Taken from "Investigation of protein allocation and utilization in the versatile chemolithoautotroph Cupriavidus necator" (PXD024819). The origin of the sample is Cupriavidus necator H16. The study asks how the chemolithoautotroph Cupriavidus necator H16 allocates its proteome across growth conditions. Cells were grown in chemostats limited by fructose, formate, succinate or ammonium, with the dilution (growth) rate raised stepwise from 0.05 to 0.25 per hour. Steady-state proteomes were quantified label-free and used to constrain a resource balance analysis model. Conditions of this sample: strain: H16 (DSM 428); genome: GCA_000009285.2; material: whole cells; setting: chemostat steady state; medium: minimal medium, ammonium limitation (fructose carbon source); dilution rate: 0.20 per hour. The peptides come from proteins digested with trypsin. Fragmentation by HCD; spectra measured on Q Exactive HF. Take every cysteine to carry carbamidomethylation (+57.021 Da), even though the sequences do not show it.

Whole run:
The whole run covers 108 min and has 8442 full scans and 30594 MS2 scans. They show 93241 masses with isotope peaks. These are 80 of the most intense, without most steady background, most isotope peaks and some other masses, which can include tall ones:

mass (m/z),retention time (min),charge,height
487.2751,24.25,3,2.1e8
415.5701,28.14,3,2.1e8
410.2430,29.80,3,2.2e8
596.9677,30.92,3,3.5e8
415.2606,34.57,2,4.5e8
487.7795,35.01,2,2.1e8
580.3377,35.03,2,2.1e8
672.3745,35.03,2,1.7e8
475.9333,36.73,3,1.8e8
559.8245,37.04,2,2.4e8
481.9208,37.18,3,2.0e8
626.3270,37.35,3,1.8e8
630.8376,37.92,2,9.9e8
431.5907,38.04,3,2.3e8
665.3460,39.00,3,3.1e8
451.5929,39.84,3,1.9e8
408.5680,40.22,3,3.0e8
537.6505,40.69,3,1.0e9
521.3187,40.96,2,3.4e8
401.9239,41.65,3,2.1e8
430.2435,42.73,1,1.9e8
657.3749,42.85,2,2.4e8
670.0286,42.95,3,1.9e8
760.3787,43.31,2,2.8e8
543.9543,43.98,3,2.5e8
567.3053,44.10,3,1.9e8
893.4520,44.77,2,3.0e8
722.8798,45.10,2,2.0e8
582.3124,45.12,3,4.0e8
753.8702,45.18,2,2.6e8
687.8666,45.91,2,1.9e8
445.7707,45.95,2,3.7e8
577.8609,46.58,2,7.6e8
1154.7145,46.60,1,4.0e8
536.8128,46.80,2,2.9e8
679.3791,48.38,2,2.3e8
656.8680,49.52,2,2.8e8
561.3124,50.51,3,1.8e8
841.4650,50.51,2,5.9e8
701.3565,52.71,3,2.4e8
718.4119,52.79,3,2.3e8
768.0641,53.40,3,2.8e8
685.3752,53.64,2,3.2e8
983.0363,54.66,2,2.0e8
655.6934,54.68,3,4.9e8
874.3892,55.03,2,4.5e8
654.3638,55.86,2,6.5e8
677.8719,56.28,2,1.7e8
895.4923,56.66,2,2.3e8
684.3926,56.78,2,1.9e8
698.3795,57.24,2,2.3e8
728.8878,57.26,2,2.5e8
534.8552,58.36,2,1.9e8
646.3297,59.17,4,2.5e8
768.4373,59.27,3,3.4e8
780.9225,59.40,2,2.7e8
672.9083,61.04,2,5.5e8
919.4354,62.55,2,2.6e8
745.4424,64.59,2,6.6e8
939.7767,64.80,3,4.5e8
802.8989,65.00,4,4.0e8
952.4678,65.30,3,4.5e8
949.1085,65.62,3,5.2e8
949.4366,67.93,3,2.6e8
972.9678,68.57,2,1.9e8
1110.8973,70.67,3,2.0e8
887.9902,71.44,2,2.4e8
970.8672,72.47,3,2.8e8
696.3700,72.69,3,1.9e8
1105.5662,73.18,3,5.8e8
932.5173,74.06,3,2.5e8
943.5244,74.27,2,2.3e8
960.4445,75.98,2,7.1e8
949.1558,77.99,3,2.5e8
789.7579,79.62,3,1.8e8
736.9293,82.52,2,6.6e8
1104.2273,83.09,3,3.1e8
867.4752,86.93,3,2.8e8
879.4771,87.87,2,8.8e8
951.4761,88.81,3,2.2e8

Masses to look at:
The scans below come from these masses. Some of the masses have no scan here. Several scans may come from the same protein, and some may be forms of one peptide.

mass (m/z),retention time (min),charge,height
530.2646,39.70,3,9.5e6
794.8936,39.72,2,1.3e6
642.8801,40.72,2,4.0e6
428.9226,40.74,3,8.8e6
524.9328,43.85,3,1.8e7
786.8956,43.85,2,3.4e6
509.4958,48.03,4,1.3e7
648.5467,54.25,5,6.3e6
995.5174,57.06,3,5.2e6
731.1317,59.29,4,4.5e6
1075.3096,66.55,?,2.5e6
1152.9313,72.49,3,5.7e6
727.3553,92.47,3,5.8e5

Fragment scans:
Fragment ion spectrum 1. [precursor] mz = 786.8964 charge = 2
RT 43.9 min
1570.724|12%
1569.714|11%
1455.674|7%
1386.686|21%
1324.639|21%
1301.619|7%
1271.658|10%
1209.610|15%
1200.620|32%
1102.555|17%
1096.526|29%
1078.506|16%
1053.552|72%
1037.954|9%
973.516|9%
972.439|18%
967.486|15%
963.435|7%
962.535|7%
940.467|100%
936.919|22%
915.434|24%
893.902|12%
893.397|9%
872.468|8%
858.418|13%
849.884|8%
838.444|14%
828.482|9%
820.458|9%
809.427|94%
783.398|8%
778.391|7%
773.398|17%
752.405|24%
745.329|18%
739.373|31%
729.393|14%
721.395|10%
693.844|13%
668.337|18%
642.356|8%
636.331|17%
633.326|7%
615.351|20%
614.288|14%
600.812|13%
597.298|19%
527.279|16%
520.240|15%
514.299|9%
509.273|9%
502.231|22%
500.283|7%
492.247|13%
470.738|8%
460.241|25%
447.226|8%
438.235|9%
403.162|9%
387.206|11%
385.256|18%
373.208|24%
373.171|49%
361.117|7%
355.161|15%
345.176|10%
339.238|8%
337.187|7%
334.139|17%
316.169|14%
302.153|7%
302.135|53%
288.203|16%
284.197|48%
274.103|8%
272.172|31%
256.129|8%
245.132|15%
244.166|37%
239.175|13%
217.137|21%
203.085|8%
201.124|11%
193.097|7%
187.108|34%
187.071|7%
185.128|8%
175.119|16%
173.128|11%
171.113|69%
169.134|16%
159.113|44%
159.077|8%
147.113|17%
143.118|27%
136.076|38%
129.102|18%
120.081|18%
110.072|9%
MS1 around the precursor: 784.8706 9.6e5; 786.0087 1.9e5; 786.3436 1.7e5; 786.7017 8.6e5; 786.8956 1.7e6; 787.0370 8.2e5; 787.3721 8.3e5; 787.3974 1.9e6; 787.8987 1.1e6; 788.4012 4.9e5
Possible identities: {"SVDAFLMGHTELPR": "very high"}
Protein: Glutamate synthase [NADPH] small chain (gltD, Q0K673)
Labelled peaks:
110.07	imm(H)
120.08	imm(F)
159.08	int(DA-CO)
159.11	a2
175.12	y1
187.07	int(DA)
187.11	b2
217.14	int(LM-CO)
245.13	int(LM)
272.17	y2
302.14	b3
302.15	int(LMG)
334.14	int(DAF)
345.18	a4
355.16	b4-H2O
373.17	b4
385.26	y3
447.23	int(DAFL)
470.74	y8²⁺
492.25	a5
502.23	b5-H2O
514.30	y4
520.24	b5
527.28	y9²⁺
600.81	y10²⁺
615.35	y5
633.33	b6
636.33	y11²⁺
693.84	y12²⁺
752.41	y6
809.43	y7
940.47	y8
1053.55	y9
1200.62	y10
1271.66	y11
1301.62	b12
1386.69	y12
Apparently also in the isolation window: VALMASSEGGMDIEEVAAHSPEK, 3+, precursor 786.70. Ions: y1 147.11, b2 171.11, b3 284.20, y3 373.21, y4 460.24, y5 597.30, y6 668.34, y7 739.37, y8 838.44, y9 967.49, y10 1096.53, y11 1209.61, y12 1324.64, y13 1455.67, y15 1569.71

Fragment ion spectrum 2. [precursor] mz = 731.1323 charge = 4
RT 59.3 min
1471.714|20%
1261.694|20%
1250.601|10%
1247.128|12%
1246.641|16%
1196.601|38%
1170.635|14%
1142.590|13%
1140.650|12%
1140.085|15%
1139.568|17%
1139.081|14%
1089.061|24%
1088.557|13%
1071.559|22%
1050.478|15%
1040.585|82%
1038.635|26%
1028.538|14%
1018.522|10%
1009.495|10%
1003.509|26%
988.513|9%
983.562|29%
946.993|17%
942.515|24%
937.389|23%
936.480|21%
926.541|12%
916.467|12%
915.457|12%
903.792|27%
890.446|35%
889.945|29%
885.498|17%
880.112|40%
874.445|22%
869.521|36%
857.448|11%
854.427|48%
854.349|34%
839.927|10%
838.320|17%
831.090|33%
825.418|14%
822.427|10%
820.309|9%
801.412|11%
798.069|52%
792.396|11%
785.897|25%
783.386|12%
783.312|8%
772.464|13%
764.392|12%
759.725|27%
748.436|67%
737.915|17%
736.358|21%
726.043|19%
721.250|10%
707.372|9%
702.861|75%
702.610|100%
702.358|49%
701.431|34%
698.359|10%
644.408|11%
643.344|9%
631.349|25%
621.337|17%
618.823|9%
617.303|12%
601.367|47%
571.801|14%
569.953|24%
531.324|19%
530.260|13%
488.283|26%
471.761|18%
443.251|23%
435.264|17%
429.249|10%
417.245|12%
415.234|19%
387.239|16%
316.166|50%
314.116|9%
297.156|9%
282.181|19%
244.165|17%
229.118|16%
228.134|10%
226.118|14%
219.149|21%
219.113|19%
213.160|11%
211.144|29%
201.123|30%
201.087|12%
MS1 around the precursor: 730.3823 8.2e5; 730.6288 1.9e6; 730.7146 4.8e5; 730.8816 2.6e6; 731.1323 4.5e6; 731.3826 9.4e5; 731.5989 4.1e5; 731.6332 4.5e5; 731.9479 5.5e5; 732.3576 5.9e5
Possible identities: {"IPAFVDTGLNLAHVDDVAEGHFLALER selected as M+2": "very high"}
Protein: Flavonol reductase/cinnamoyl-CoA reductase (H16_B2168, Q0JZ74)
Labelled peaks:
201.09	int(AE)
211.14	b2
219.11	int(AF)
228.13	int(LN)
282.18	b3
316.17	int(PAF)
415.23	int(PAFV)
417.25	y3
429.25	b4
443.25	y7²⁺
471.76	y8²⁺
488.28	y4
530.26	int(PAFVD)
569.95	y15³⁺
571.80	y10²⁺
601.37	y5
621.34	y11²⁺
643.34	b6
702.36	y26⁴⁺
702.61	y26⁴⁺ 13C
702.86	y26⁴⁺ 13C2
726.04	y20³⁺
736.36	y13²⁺
748.44	y6
759.73	y21³⁺
785.90	y14²⁺
798.07	y22³⁺
801.41	b8
831.09	y23³⁺
839.93	b16²⁺
854.43	y15²⁺
880.11	y24³⁺
885.50	y7
889.95	y16²⁺
890.45	y16²⁺ 13C
903.79	y25³⁺
916.47	b18-NH3²⁺
942.52	y8
1003.51	y18²⁺
1009.50	b20-NH3²⁺
1028.54	b10
1071.56	y9
1088.56	y20²⁺
1089.06	y20²⁺ 13C
1139.08	y21²⁺
1142.59	y10
1196.60	y22²⁺
1471.71	y13

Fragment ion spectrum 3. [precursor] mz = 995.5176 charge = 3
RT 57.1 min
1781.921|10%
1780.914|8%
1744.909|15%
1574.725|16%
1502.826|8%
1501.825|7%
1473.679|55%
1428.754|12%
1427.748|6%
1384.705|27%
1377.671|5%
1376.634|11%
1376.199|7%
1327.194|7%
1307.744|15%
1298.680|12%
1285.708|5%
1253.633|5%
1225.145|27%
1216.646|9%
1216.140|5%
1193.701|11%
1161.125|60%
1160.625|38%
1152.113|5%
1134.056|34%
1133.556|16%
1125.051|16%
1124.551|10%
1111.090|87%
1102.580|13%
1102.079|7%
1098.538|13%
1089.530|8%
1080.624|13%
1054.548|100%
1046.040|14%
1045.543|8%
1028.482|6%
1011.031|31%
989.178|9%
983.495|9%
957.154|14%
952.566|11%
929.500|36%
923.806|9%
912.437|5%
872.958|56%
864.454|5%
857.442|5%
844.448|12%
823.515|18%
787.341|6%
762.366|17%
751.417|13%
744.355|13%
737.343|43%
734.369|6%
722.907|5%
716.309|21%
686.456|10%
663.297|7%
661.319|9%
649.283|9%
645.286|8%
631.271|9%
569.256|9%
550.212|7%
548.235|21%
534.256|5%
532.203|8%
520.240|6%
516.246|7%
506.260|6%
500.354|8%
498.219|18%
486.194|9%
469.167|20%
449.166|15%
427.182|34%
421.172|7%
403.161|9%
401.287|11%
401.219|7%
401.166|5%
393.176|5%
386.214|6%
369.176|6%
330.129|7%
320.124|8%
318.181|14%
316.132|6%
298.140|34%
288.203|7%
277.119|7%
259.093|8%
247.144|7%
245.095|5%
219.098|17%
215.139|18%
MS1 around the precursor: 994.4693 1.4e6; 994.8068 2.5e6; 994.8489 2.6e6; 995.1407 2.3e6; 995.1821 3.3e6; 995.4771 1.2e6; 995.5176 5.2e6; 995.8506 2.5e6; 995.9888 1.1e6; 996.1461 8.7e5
Possible identities: {"LTN(deam)GFEVISYIGGEGHNLQEHSVVLIR selected as M+2": "high"}
Protein: Small ribosomal subunit protein uS12 (rpsL, Q0K609)
Labelled peaks:
215.14	b2
277.12	int(FE)
288.20	y2
320.12	int(N(deam)GF)
369.18	b4-H2O
401.29	y3
421.17	int(TN(deam)GF)
449.17	int(N(deam)GFE)
500.35	y4
506.26	a5
516.25	b5-H2O
534.26	b5
645.29	b6-H2O
663.30	b6
686.46	y6
722.91	y12²⁺
734.37	a7
744.36	b7-H2O
751.42	y13²⁺
762.37	b7
823.52	y7
844.45	y15²⁺
857.44	b8-H2O
872.96	y16²⁺
929.50	y17²⁺
952.57	y8
957.15	y26³⁺
989.18	precursor-NH3³⁺
1011.03	y18²⁺
1045.54	y19-H2O²⁺
1046.04	y19-NH3²⁺
1054.55	y19²⁺
1080.62	y9
1102.08	y20-H2O²⁺
1102.58	y20-NH3²⁺
1111.09	y20²⁺
1152.11	y21-NH3²⁺
1160.63	y21²⁺
1161.13	y21²⁺ 13C
1193.70	y10
1216.14	y22-H2O²⁺
1216.65	y22-H2O²⁺ 13C
1225.15	y22²⁺
1298.68	y23²⁺
1307.74	y11
1327.19	y24²⁺
1376.20	y25-NH3²⁺
1384.71	y25²⁺
1501.83	y13
1502.83	y13 13C
1744.91	y16

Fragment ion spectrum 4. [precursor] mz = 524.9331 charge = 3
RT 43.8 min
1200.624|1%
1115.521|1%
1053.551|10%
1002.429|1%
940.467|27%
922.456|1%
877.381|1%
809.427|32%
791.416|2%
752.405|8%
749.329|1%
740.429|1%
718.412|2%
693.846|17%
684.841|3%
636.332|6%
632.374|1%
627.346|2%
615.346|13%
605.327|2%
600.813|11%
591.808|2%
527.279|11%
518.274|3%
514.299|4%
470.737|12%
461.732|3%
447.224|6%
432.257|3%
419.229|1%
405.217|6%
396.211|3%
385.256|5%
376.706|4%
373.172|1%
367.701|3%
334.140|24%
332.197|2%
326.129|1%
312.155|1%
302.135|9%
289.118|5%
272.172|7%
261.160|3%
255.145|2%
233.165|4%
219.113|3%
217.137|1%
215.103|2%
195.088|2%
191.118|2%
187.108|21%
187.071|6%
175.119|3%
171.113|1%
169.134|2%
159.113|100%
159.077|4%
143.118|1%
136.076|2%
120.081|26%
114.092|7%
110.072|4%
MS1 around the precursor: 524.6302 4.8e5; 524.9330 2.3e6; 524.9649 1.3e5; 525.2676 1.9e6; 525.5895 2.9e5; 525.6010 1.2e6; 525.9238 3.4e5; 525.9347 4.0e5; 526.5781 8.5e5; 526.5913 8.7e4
Same neutral mass as scan 1, at another charge and at about the same time. Shared peaks include that scan's y8, y8²⁺, y9, y9²⁺, y10, y10²⁺, y11²⁺ and y12²⁺.
Possible identities: {"SVDAFLMGHTELPR": "very high"}
Protein: Glutamate synthase [NADPH] small chain (gltD, Q0K673)
Labelled peaks:
110.07	imm(H)
120.08	imm(F)
159.08	int(DA-CO)
159.11	a2
175.12	y1
187.07	int(DA)
187.11	b2
191.12	int(AF-CO)
195.09	int(GH)
215.10	int(VD)
219.11	int(AF)
233.17	int(FL-CO)
255.15	y2-NH3
261.16	int(FL)
272.17	y2
302.14	b3
326.13	int(MGH)
332.20	int(AFL)
334.14	int(DAF)
367.70	y6-H2O²⁺
373.17	b4
376.71	y6²⁺
385.26	y3
396.21	y7-H2O²⁺
405.22	y7²⁺
447.22	int(DAFL)
461.73	y8-H2O²⁺
470.74	y8²⁺
514.30	y4
518.27	y9-H2O²⁺
527.28	y9²⁺
591.81	y10-H2O²⁺
600.81	y10²⁺
615.35	y5
636.33	y11²⁺
684.84	y12-H2O²⁺
693.85	y12²⁺
752.41	y6
791.42	y7-H2O
809.43	y7
922.46	y8-H2O
940.47	y8
1053.55	y9
1200.62	y10
Apparently also in the isolation window: LREVELAESLGLSR, 3+, precursor 524.63. Ions: y4 432.26, b5 627.35, y6 632.37, b6 740.43

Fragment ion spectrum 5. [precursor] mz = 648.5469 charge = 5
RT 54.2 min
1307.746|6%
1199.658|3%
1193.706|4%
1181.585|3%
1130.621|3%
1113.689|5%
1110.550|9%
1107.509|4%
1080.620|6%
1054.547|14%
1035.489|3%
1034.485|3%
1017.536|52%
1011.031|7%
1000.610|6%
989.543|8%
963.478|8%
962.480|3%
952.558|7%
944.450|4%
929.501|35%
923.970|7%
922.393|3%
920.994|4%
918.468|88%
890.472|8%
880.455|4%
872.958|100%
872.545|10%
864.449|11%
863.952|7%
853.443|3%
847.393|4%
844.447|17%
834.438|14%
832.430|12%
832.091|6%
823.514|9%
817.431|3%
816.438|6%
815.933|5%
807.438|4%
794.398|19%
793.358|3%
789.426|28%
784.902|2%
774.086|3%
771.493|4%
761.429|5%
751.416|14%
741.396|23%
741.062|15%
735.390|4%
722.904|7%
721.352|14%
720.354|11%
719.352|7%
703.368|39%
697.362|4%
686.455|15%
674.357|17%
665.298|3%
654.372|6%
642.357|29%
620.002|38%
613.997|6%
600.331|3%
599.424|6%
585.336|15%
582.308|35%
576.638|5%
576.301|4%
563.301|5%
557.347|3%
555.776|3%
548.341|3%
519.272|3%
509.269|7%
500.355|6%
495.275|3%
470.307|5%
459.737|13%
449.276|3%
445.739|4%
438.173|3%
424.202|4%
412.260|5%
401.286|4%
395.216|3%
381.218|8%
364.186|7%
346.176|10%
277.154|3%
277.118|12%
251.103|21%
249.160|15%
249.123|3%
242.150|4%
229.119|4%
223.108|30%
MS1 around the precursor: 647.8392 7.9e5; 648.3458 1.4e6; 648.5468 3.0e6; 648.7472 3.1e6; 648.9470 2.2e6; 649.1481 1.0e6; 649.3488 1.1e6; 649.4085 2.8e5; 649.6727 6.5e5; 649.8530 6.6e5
Possible identities: {"VRLTN(deam)GFEVISYIGGEGHNLQEHSVVLIR selected as M+1": "high"}
Protein: Small ribosomal subunit protein uS12 (rpsL, Q0K609)
Labelled peaks:
223.11	int(SY-CO)
229.12	int(EV)
242.15	int(LQ)
249.12	int(FE-CO)
249.16	int(YI-CO)
251.10	int(SY)
277.12	int(FE)
277.15	int(YI)
346.18	int(ISY-H2O)
364.19	int(ISY)
395.22	b7²⁺
401.29	y3
412.26	y7²⁺
438.17	int(EGHN)
459.74	b8²⁺
470.31	b4
500.36	y4
509.27	b9²⁺
563.30	y15³⁺
582.31	y16³⁺
585.34	b5
599.42	y5
600.33	b11-H2O²⁺
620.00	y17³⁺
642.36	b6
654.37	y11²⁺
674.36	y18³⁺
686.46	y6
703.37	y19³⁺
722.90	y12²⁺
741.06	y20³⁺
741.40	y20³⁺ 13C
751.42	y13²⁺
761.43	a7
774.09	y21³⁺
789.43	b7
815.93	y14²⁺
816.44	y14²⁺ 13C
823.51	y7
844.45	y15²⁺
863.95	y16-H2O²⁺
864.45	y16-NH3²⁺
872.96	y16²⁺
890.47	a8
918.47	b8
920.99	y17-NH3²⁺
929.50	y17²⁺
952.56	y8
989.54	a9
1011.03	y18²⁺
1017.54	b9
1054.55	y19²⁺
1080.62	y9
1130.62	b10
1193.71	y10
1307.75	y11

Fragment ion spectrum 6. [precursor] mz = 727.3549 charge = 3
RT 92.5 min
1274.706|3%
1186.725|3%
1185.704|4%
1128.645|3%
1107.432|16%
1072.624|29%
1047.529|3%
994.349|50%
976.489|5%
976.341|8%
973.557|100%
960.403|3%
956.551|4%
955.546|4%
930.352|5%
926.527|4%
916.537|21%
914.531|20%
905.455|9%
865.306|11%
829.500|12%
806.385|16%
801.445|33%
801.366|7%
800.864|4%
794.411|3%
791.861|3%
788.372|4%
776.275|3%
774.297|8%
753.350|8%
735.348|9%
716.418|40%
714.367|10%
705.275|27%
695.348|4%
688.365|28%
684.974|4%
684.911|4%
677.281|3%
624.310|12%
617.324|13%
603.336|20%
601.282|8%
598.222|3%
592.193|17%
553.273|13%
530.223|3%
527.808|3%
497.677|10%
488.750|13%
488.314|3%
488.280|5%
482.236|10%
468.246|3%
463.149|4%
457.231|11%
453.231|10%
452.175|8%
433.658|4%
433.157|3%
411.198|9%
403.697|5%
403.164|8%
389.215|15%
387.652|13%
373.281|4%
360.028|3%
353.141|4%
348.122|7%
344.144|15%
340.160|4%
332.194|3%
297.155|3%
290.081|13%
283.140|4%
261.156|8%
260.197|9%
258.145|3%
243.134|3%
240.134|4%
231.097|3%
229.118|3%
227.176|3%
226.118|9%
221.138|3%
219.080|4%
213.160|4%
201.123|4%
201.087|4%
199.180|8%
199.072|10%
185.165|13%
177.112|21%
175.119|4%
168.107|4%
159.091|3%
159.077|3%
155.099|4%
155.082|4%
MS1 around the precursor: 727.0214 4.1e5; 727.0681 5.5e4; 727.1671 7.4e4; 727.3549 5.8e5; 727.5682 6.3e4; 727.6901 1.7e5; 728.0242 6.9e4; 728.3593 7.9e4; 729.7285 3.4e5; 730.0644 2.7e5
Possible identities: unidentified
Seems to contain ions of: M(ox)AEDELCELVGSLLDDILK, 3+, precursor 727.02. Ions: b2 219.08, y2 260.20, b3 348.12, y3 373.28, b4 463.15, b5 592.19, y5 603.34, b6 705.28, y6 716.42, y7 829.50, b7 865.31, y8 916.54, y9 973.56, b8 994.35, y10 1072.62, b9 1107.43, y11 1185.70

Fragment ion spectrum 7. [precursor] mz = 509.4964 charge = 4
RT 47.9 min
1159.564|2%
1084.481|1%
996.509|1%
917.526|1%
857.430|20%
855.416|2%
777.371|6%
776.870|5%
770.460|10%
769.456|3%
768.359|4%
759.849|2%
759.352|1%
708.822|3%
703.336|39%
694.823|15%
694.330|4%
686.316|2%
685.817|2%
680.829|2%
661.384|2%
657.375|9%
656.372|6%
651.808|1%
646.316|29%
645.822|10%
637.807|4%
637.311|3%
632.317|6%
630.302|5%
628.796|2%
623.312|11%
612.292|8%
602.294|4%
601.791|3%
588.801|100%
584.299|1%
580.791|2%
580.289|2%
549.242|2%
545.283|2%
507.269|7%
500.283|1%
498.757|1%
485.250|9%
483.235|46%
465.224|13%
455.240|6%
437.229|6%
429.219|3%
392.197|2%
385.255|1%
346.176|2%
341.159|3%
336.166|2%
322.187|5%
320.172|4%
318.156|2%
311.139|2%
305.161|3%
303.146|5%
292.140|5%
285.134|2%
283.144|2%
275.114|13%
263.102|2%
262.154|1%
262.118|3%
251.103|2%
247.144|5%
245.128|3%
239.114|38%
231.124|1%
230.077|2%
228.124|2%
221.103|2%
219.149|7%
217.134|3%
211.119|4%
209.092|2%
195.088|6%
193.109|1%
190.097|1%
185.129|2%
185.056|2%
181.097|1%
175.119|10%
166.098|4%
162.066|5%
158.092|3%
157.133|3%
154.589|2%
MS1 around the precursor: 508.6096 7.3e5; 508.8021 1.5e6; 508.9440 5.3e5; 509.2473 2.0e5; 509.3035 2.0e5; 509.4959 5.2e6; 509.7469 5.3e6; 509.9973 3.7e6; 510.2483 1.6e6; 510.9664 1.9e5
Possible identities: unidentified

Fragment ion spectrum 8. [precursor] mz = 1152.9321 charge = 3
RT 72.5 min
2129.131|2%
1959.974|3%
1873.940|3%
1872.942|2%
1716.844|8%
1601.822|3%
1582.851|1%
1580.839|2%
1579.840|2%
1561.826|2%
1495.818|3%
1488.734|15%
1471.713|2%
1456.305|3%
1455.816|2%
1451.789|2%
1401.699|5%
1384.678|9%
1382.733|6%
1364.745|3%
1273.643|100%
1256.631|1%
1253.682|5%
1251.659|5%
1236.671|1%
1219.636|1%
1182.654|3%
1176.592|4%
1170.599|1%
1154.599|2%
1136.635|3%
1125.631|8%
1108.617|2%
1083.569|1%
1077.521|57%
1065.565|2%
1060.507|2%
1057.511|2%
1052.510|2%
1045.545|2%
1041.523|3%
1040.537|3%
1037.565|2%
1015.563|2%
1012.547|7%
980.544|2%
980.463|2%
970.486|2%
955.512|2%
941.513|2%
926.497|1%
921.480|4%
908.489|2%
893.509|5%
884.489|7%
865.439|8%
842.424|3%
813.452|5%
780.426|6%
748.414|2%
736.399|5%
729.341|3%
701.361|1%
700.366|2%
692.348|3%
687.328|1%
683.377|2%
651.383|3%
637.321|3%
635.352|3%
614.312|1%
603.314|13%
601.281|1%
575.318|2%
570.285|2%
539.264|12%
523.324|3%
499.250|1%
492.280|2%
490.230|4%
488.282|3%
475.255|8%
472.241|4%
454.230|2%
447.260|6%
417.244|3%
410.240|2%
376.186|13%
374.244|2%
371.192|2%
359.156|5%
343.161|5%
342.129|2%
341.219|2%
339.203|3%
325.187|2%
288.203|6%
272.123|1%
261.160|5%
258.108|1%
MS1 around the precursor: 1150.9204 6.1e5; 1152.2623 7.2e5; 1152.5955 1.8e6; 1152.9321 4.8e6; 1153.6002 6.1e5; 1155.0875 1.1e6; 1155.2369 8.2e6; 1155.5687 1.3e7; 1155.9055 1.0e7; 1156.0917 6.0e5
Possible identities: {"FIDVQPIAGALGAEISGVDLSQPVPDETFAEIR selected as M+2": "very high"}
Protein: Taurine dioxygenase (H16_A0037, Q0KFN2)
Labelled peaks:
258.11	int(GAE)
261.16	b2
272.12	int(GVD)
288.20	y2
325.19	int(VQP)
339.20	int(QPI)
342.13	int(PDE)
343.16	int(DVQ)
359.16	int(SGVD)
371.19	int(LGAE)
376.19	b3
410.24	int(QPIA)
417.24	y3
447.26	a4
475.26	b4
488.28	y4
523.32	int(PIAGAL)
539.26	y9²⁺
575.32	a5
603.31	b5
635.35	y5
637.32	y11²⁺
692.35	y12-H2O²⁺
700.37	b6
701.36	y12²⁺
736.40	y6
813.45	b7
865.44	y7
884.49	b8
941.51	b9
980.46	y8
1012.55	b10
1077.52	y9
1125.63	b11
1176.59	y10
1182.65	b12
1236.67	b13-NH3
1253.68	b13
1273.64	y11
1382.73	b14
1384.68	y12-NH3
1401.70	y12
1471.71	y13-NH3
1488.73	y13
1495.82	b15
1582.85	b16
1601.82	y14
1716.84	y15
1872.94	y17
1873.94	y17 13C
1959.97	y18

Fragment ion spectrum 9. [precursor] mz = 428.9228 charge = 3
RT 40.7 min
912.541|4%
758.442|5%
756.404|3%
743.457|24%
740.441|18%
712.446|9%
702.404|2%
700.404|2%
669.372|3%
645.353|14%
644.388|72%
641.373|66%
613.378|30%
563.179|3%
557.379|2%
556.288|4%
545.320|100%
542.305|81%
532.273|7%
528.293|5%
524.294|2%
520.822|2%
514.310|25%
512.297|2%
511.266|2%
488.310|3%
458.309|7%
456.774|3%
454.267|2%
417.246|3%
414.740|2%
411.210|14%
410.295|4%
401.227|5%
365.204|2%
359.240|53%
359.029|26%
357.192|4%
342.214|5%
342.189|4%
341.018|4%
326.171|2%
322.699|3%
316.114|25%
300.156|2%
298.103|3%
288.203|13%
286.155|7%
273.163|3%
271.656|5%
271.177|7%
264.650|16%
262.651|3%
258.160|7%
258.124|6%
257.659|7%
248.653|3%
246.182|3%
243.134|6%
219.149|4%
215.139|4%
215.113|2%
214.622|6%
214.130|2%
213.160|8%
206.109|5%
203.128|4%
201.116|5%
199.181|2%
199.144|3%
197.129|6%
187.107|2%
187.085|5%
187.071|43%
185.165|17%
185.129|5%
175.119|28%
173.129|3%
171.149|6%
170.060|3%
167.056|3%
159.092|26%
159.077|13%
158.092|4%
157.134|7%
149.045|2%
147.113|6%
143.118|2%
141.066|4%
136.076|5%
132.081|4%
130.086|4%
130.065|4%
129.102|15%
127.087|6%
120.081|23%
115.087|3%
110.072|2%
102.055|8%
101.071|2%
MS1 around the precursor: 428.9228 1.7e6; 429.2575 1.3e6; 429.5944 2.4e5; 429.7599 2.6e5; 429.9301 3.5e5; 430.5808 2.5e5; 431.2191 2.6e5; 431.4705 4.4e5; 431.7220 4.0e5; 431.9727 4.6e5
Possible identities: {"RGQSLVVWAIR": "very high"}
Protein: Glutamate synthase [NADPH] small chain (gltD, Q0K673)
Labelled peaks:
101.07	imm(Q)
157.13	int(AI-CO)
158.09	y1-NH3
159.09	imm(W)
171.15	int(VV-CO)
175.12	y1
185.13	int(AI)
185.17	int(LV-CO)
199.14	int(VV)
206.11	b4-H2O²⁺
213.16	int(LV)
214.13	b2
215.11	b4²⁺
258.12	int(WA)
258.16	int(VW-CO)
262.65	b5-H2O²⁺
264.65	y4-NH3²⁺
271.18	y2-NH3
271.66	b5²⁺
273.16	y4²⁺
286.16	int(VW)
288.20	y2
322.70	y5²⁺
342.19	b3
342.21	y3-NH3
357.19	int(VWA)
359.24	y3
411.21	b4-H2O
514.31	a5
524.29	b5-H2O
528.29	y4-NH3
542.31	b5
545.32	y4
613.38	a6
641.37	b6
644.39	y5
712.45	a7
740.44	b7
743.46	y6
Apparently also in the isolation window: FVKPLDVELVK, 3+, precursor 429.60. Ions: y1 147.11, y2 246.18, y4 488.31, b6 700.40, y6 702.40, y8 912.54

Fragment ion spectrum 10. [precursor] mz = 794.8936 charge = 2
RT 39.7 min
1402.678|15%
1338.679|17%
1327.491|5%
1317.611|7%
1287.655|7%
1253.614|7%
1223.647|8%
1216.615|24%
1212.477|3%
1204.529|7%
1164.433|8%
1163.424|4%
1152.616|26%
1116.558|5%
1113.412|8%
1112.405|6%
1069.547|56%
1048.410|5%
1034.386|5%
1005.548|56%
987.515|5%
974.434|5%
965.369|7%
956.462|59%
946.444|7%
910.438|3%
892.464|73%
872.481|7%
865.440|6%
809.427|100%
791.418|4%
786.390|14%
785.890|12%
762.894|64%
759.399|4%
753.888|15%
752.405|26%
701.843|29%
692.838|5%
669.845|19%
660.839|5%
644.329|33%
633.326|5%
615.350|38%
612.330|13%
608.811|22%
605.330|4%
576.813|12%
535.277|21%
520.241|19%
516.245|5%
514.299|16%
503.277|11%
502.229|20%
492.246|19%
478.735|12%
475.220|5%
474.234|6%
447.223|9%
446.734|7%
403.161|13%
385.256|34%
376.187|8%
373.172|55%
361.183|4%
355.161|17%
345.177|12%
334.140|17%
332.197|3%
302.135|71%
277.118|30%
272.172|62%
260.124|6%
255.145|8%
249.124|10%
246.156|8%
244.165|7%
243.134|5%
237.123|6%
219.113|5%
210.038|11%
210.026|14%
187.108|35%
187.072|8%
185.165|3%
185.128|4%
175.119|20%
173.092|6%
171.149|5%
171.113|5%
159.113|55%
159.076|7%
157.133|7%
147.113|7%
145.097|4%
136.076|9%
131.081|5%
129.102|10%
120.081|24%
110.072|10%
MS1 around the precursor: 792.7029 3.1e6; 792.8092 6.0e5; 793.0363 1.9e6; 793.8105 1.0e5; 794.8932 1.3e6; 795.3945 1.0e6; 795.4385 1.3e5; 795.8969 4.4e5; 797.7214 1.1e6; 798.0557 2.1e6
Relative to scan 1, the neutral mass is about 15.99 Da heavier. Shared peaks include scan 1's b6, y1, y2, y3, y4, y5, y6 and y7. Shifted by that mass, divided by the ion's charge: that scan's b12 to 1317.61, y8 to 956.46, y8²⁺ to 478.74, y9 to 1069.55, y9²⁺ to 535.28.
Possible identities: {"SVDAFLM(ox)GHTELPR": "very high"}
Protein: Glutamate synthase [NADPH] small chain (gltD, Q0K673)
Labelled peaks:
110.07	imm(H)
120.08	imm(F)
159.08	int(DA-CO)
159.11	a2
175.12	y1
187.07	int(DA)
187.11	b2
219.11	int(AF)
243.13	int(EL)
255.15	y2-NH3
272.17	y2
302.14	b3
332.20	int(AFL)
334.14	int(DAF)
345.18	a4
355.16	b4-H2O
373.17	b4
385.26	y3
446.73	y8-CH4SO²⁺
447.22	int(DAFL)
478.74	y8²⁺
492.25	a5
502.23	b5-H2O
503.28	y9-CH4SO²⁺
514.30	y4
520.24	b5
535.28	y9²⁺
576.81	y10-CH4SO²⁺
605.33	a6
608.81	y10²⁺
612.33	y11-CH4SO²⁺
615.35	y5
633.33	b6
644.33	y11²⁺
669.85	y12-CH4SO²⁺
692.84	y12-H2O²⁺
701.84	y12²⁺
752.41	y6
762.89	precursor-CH4SO²⁺
785.89	precursor-H2O²⁺
786.39	precursor-H2O²⁺ 13C
791.42	y7-H2O
809.43	y7
892.46	y8-CH4SO
910.44	b9-CH4SO
946.44	a9
956.46	y8
974.43	b9
1005.55	y9-CH4SO
1069.55	y9
1152.62	y10-CH4SO
1204.53	b11
1216.62	y10
1223.65	y11-CH4SO
1253.61	b12-CH4SO
1287.66	y11
1317.61	b12
1338.68	y12-CH4SO
1402.68	y12

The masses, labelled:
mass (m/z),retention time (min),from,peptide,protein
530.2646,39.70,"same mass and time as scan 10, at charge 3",SVDAFLM(ox)GHTELPR,gltD
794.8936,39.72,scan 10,SVDAFLM(ox)GHTELPR,gltD
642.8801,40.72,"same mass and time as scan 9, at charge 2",RGQSLVVWAIR,gltD
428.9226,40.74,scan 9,RGQSLVVWAIR,gltD
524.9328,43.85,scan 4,SVDAFLMGHTELPR,gltD
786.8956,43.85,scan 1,SVDAFLMGHTELPR,gltD
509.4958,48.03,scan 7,unknown,-
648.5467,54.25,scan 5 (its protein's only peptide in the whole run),VRLTN(deam)GFEVISYIGGEGHNLQEHSVVLIR selected as M+1,rpsL (rests on one peptide)
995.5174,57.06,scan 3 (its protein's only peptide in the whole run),LTN(deam)GFEVISYIGGEGHNLQEHSVVLIR selected as M+2,rpsL (rests on one peptide)
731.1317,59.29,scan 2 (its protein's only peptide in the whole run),IPAFVDTGLNLAHVDDVAEGHFLALER selected as M+2,Flavonol reductase/cinnamoyl-CoA reductase (Q0JZ74) (rests on one peptide)
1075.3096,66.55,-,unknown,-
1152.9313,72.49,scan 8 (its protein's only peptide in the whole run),FIDVQPIAGALGAEISGVDLSQPVPDETFAEIR selected as M+2,Taurine dioxygenase (Q0KFN2) (rests on one peptide)
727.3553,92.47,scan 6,unknown,-

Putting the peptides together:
- Scans 1, 4, 9 and 10: 2 peptides of Glutamate synthase [NADPH] small chain (gltD, Q0K673). These scans cover residues 456-466 and 474-487 of its 487 residues.
- Scans 3 and 5: 2 peptides of Small ribosomal subunit protein uS12 (rpsL, Q0K609). These scans cover residues 55-83 of its 125 residues.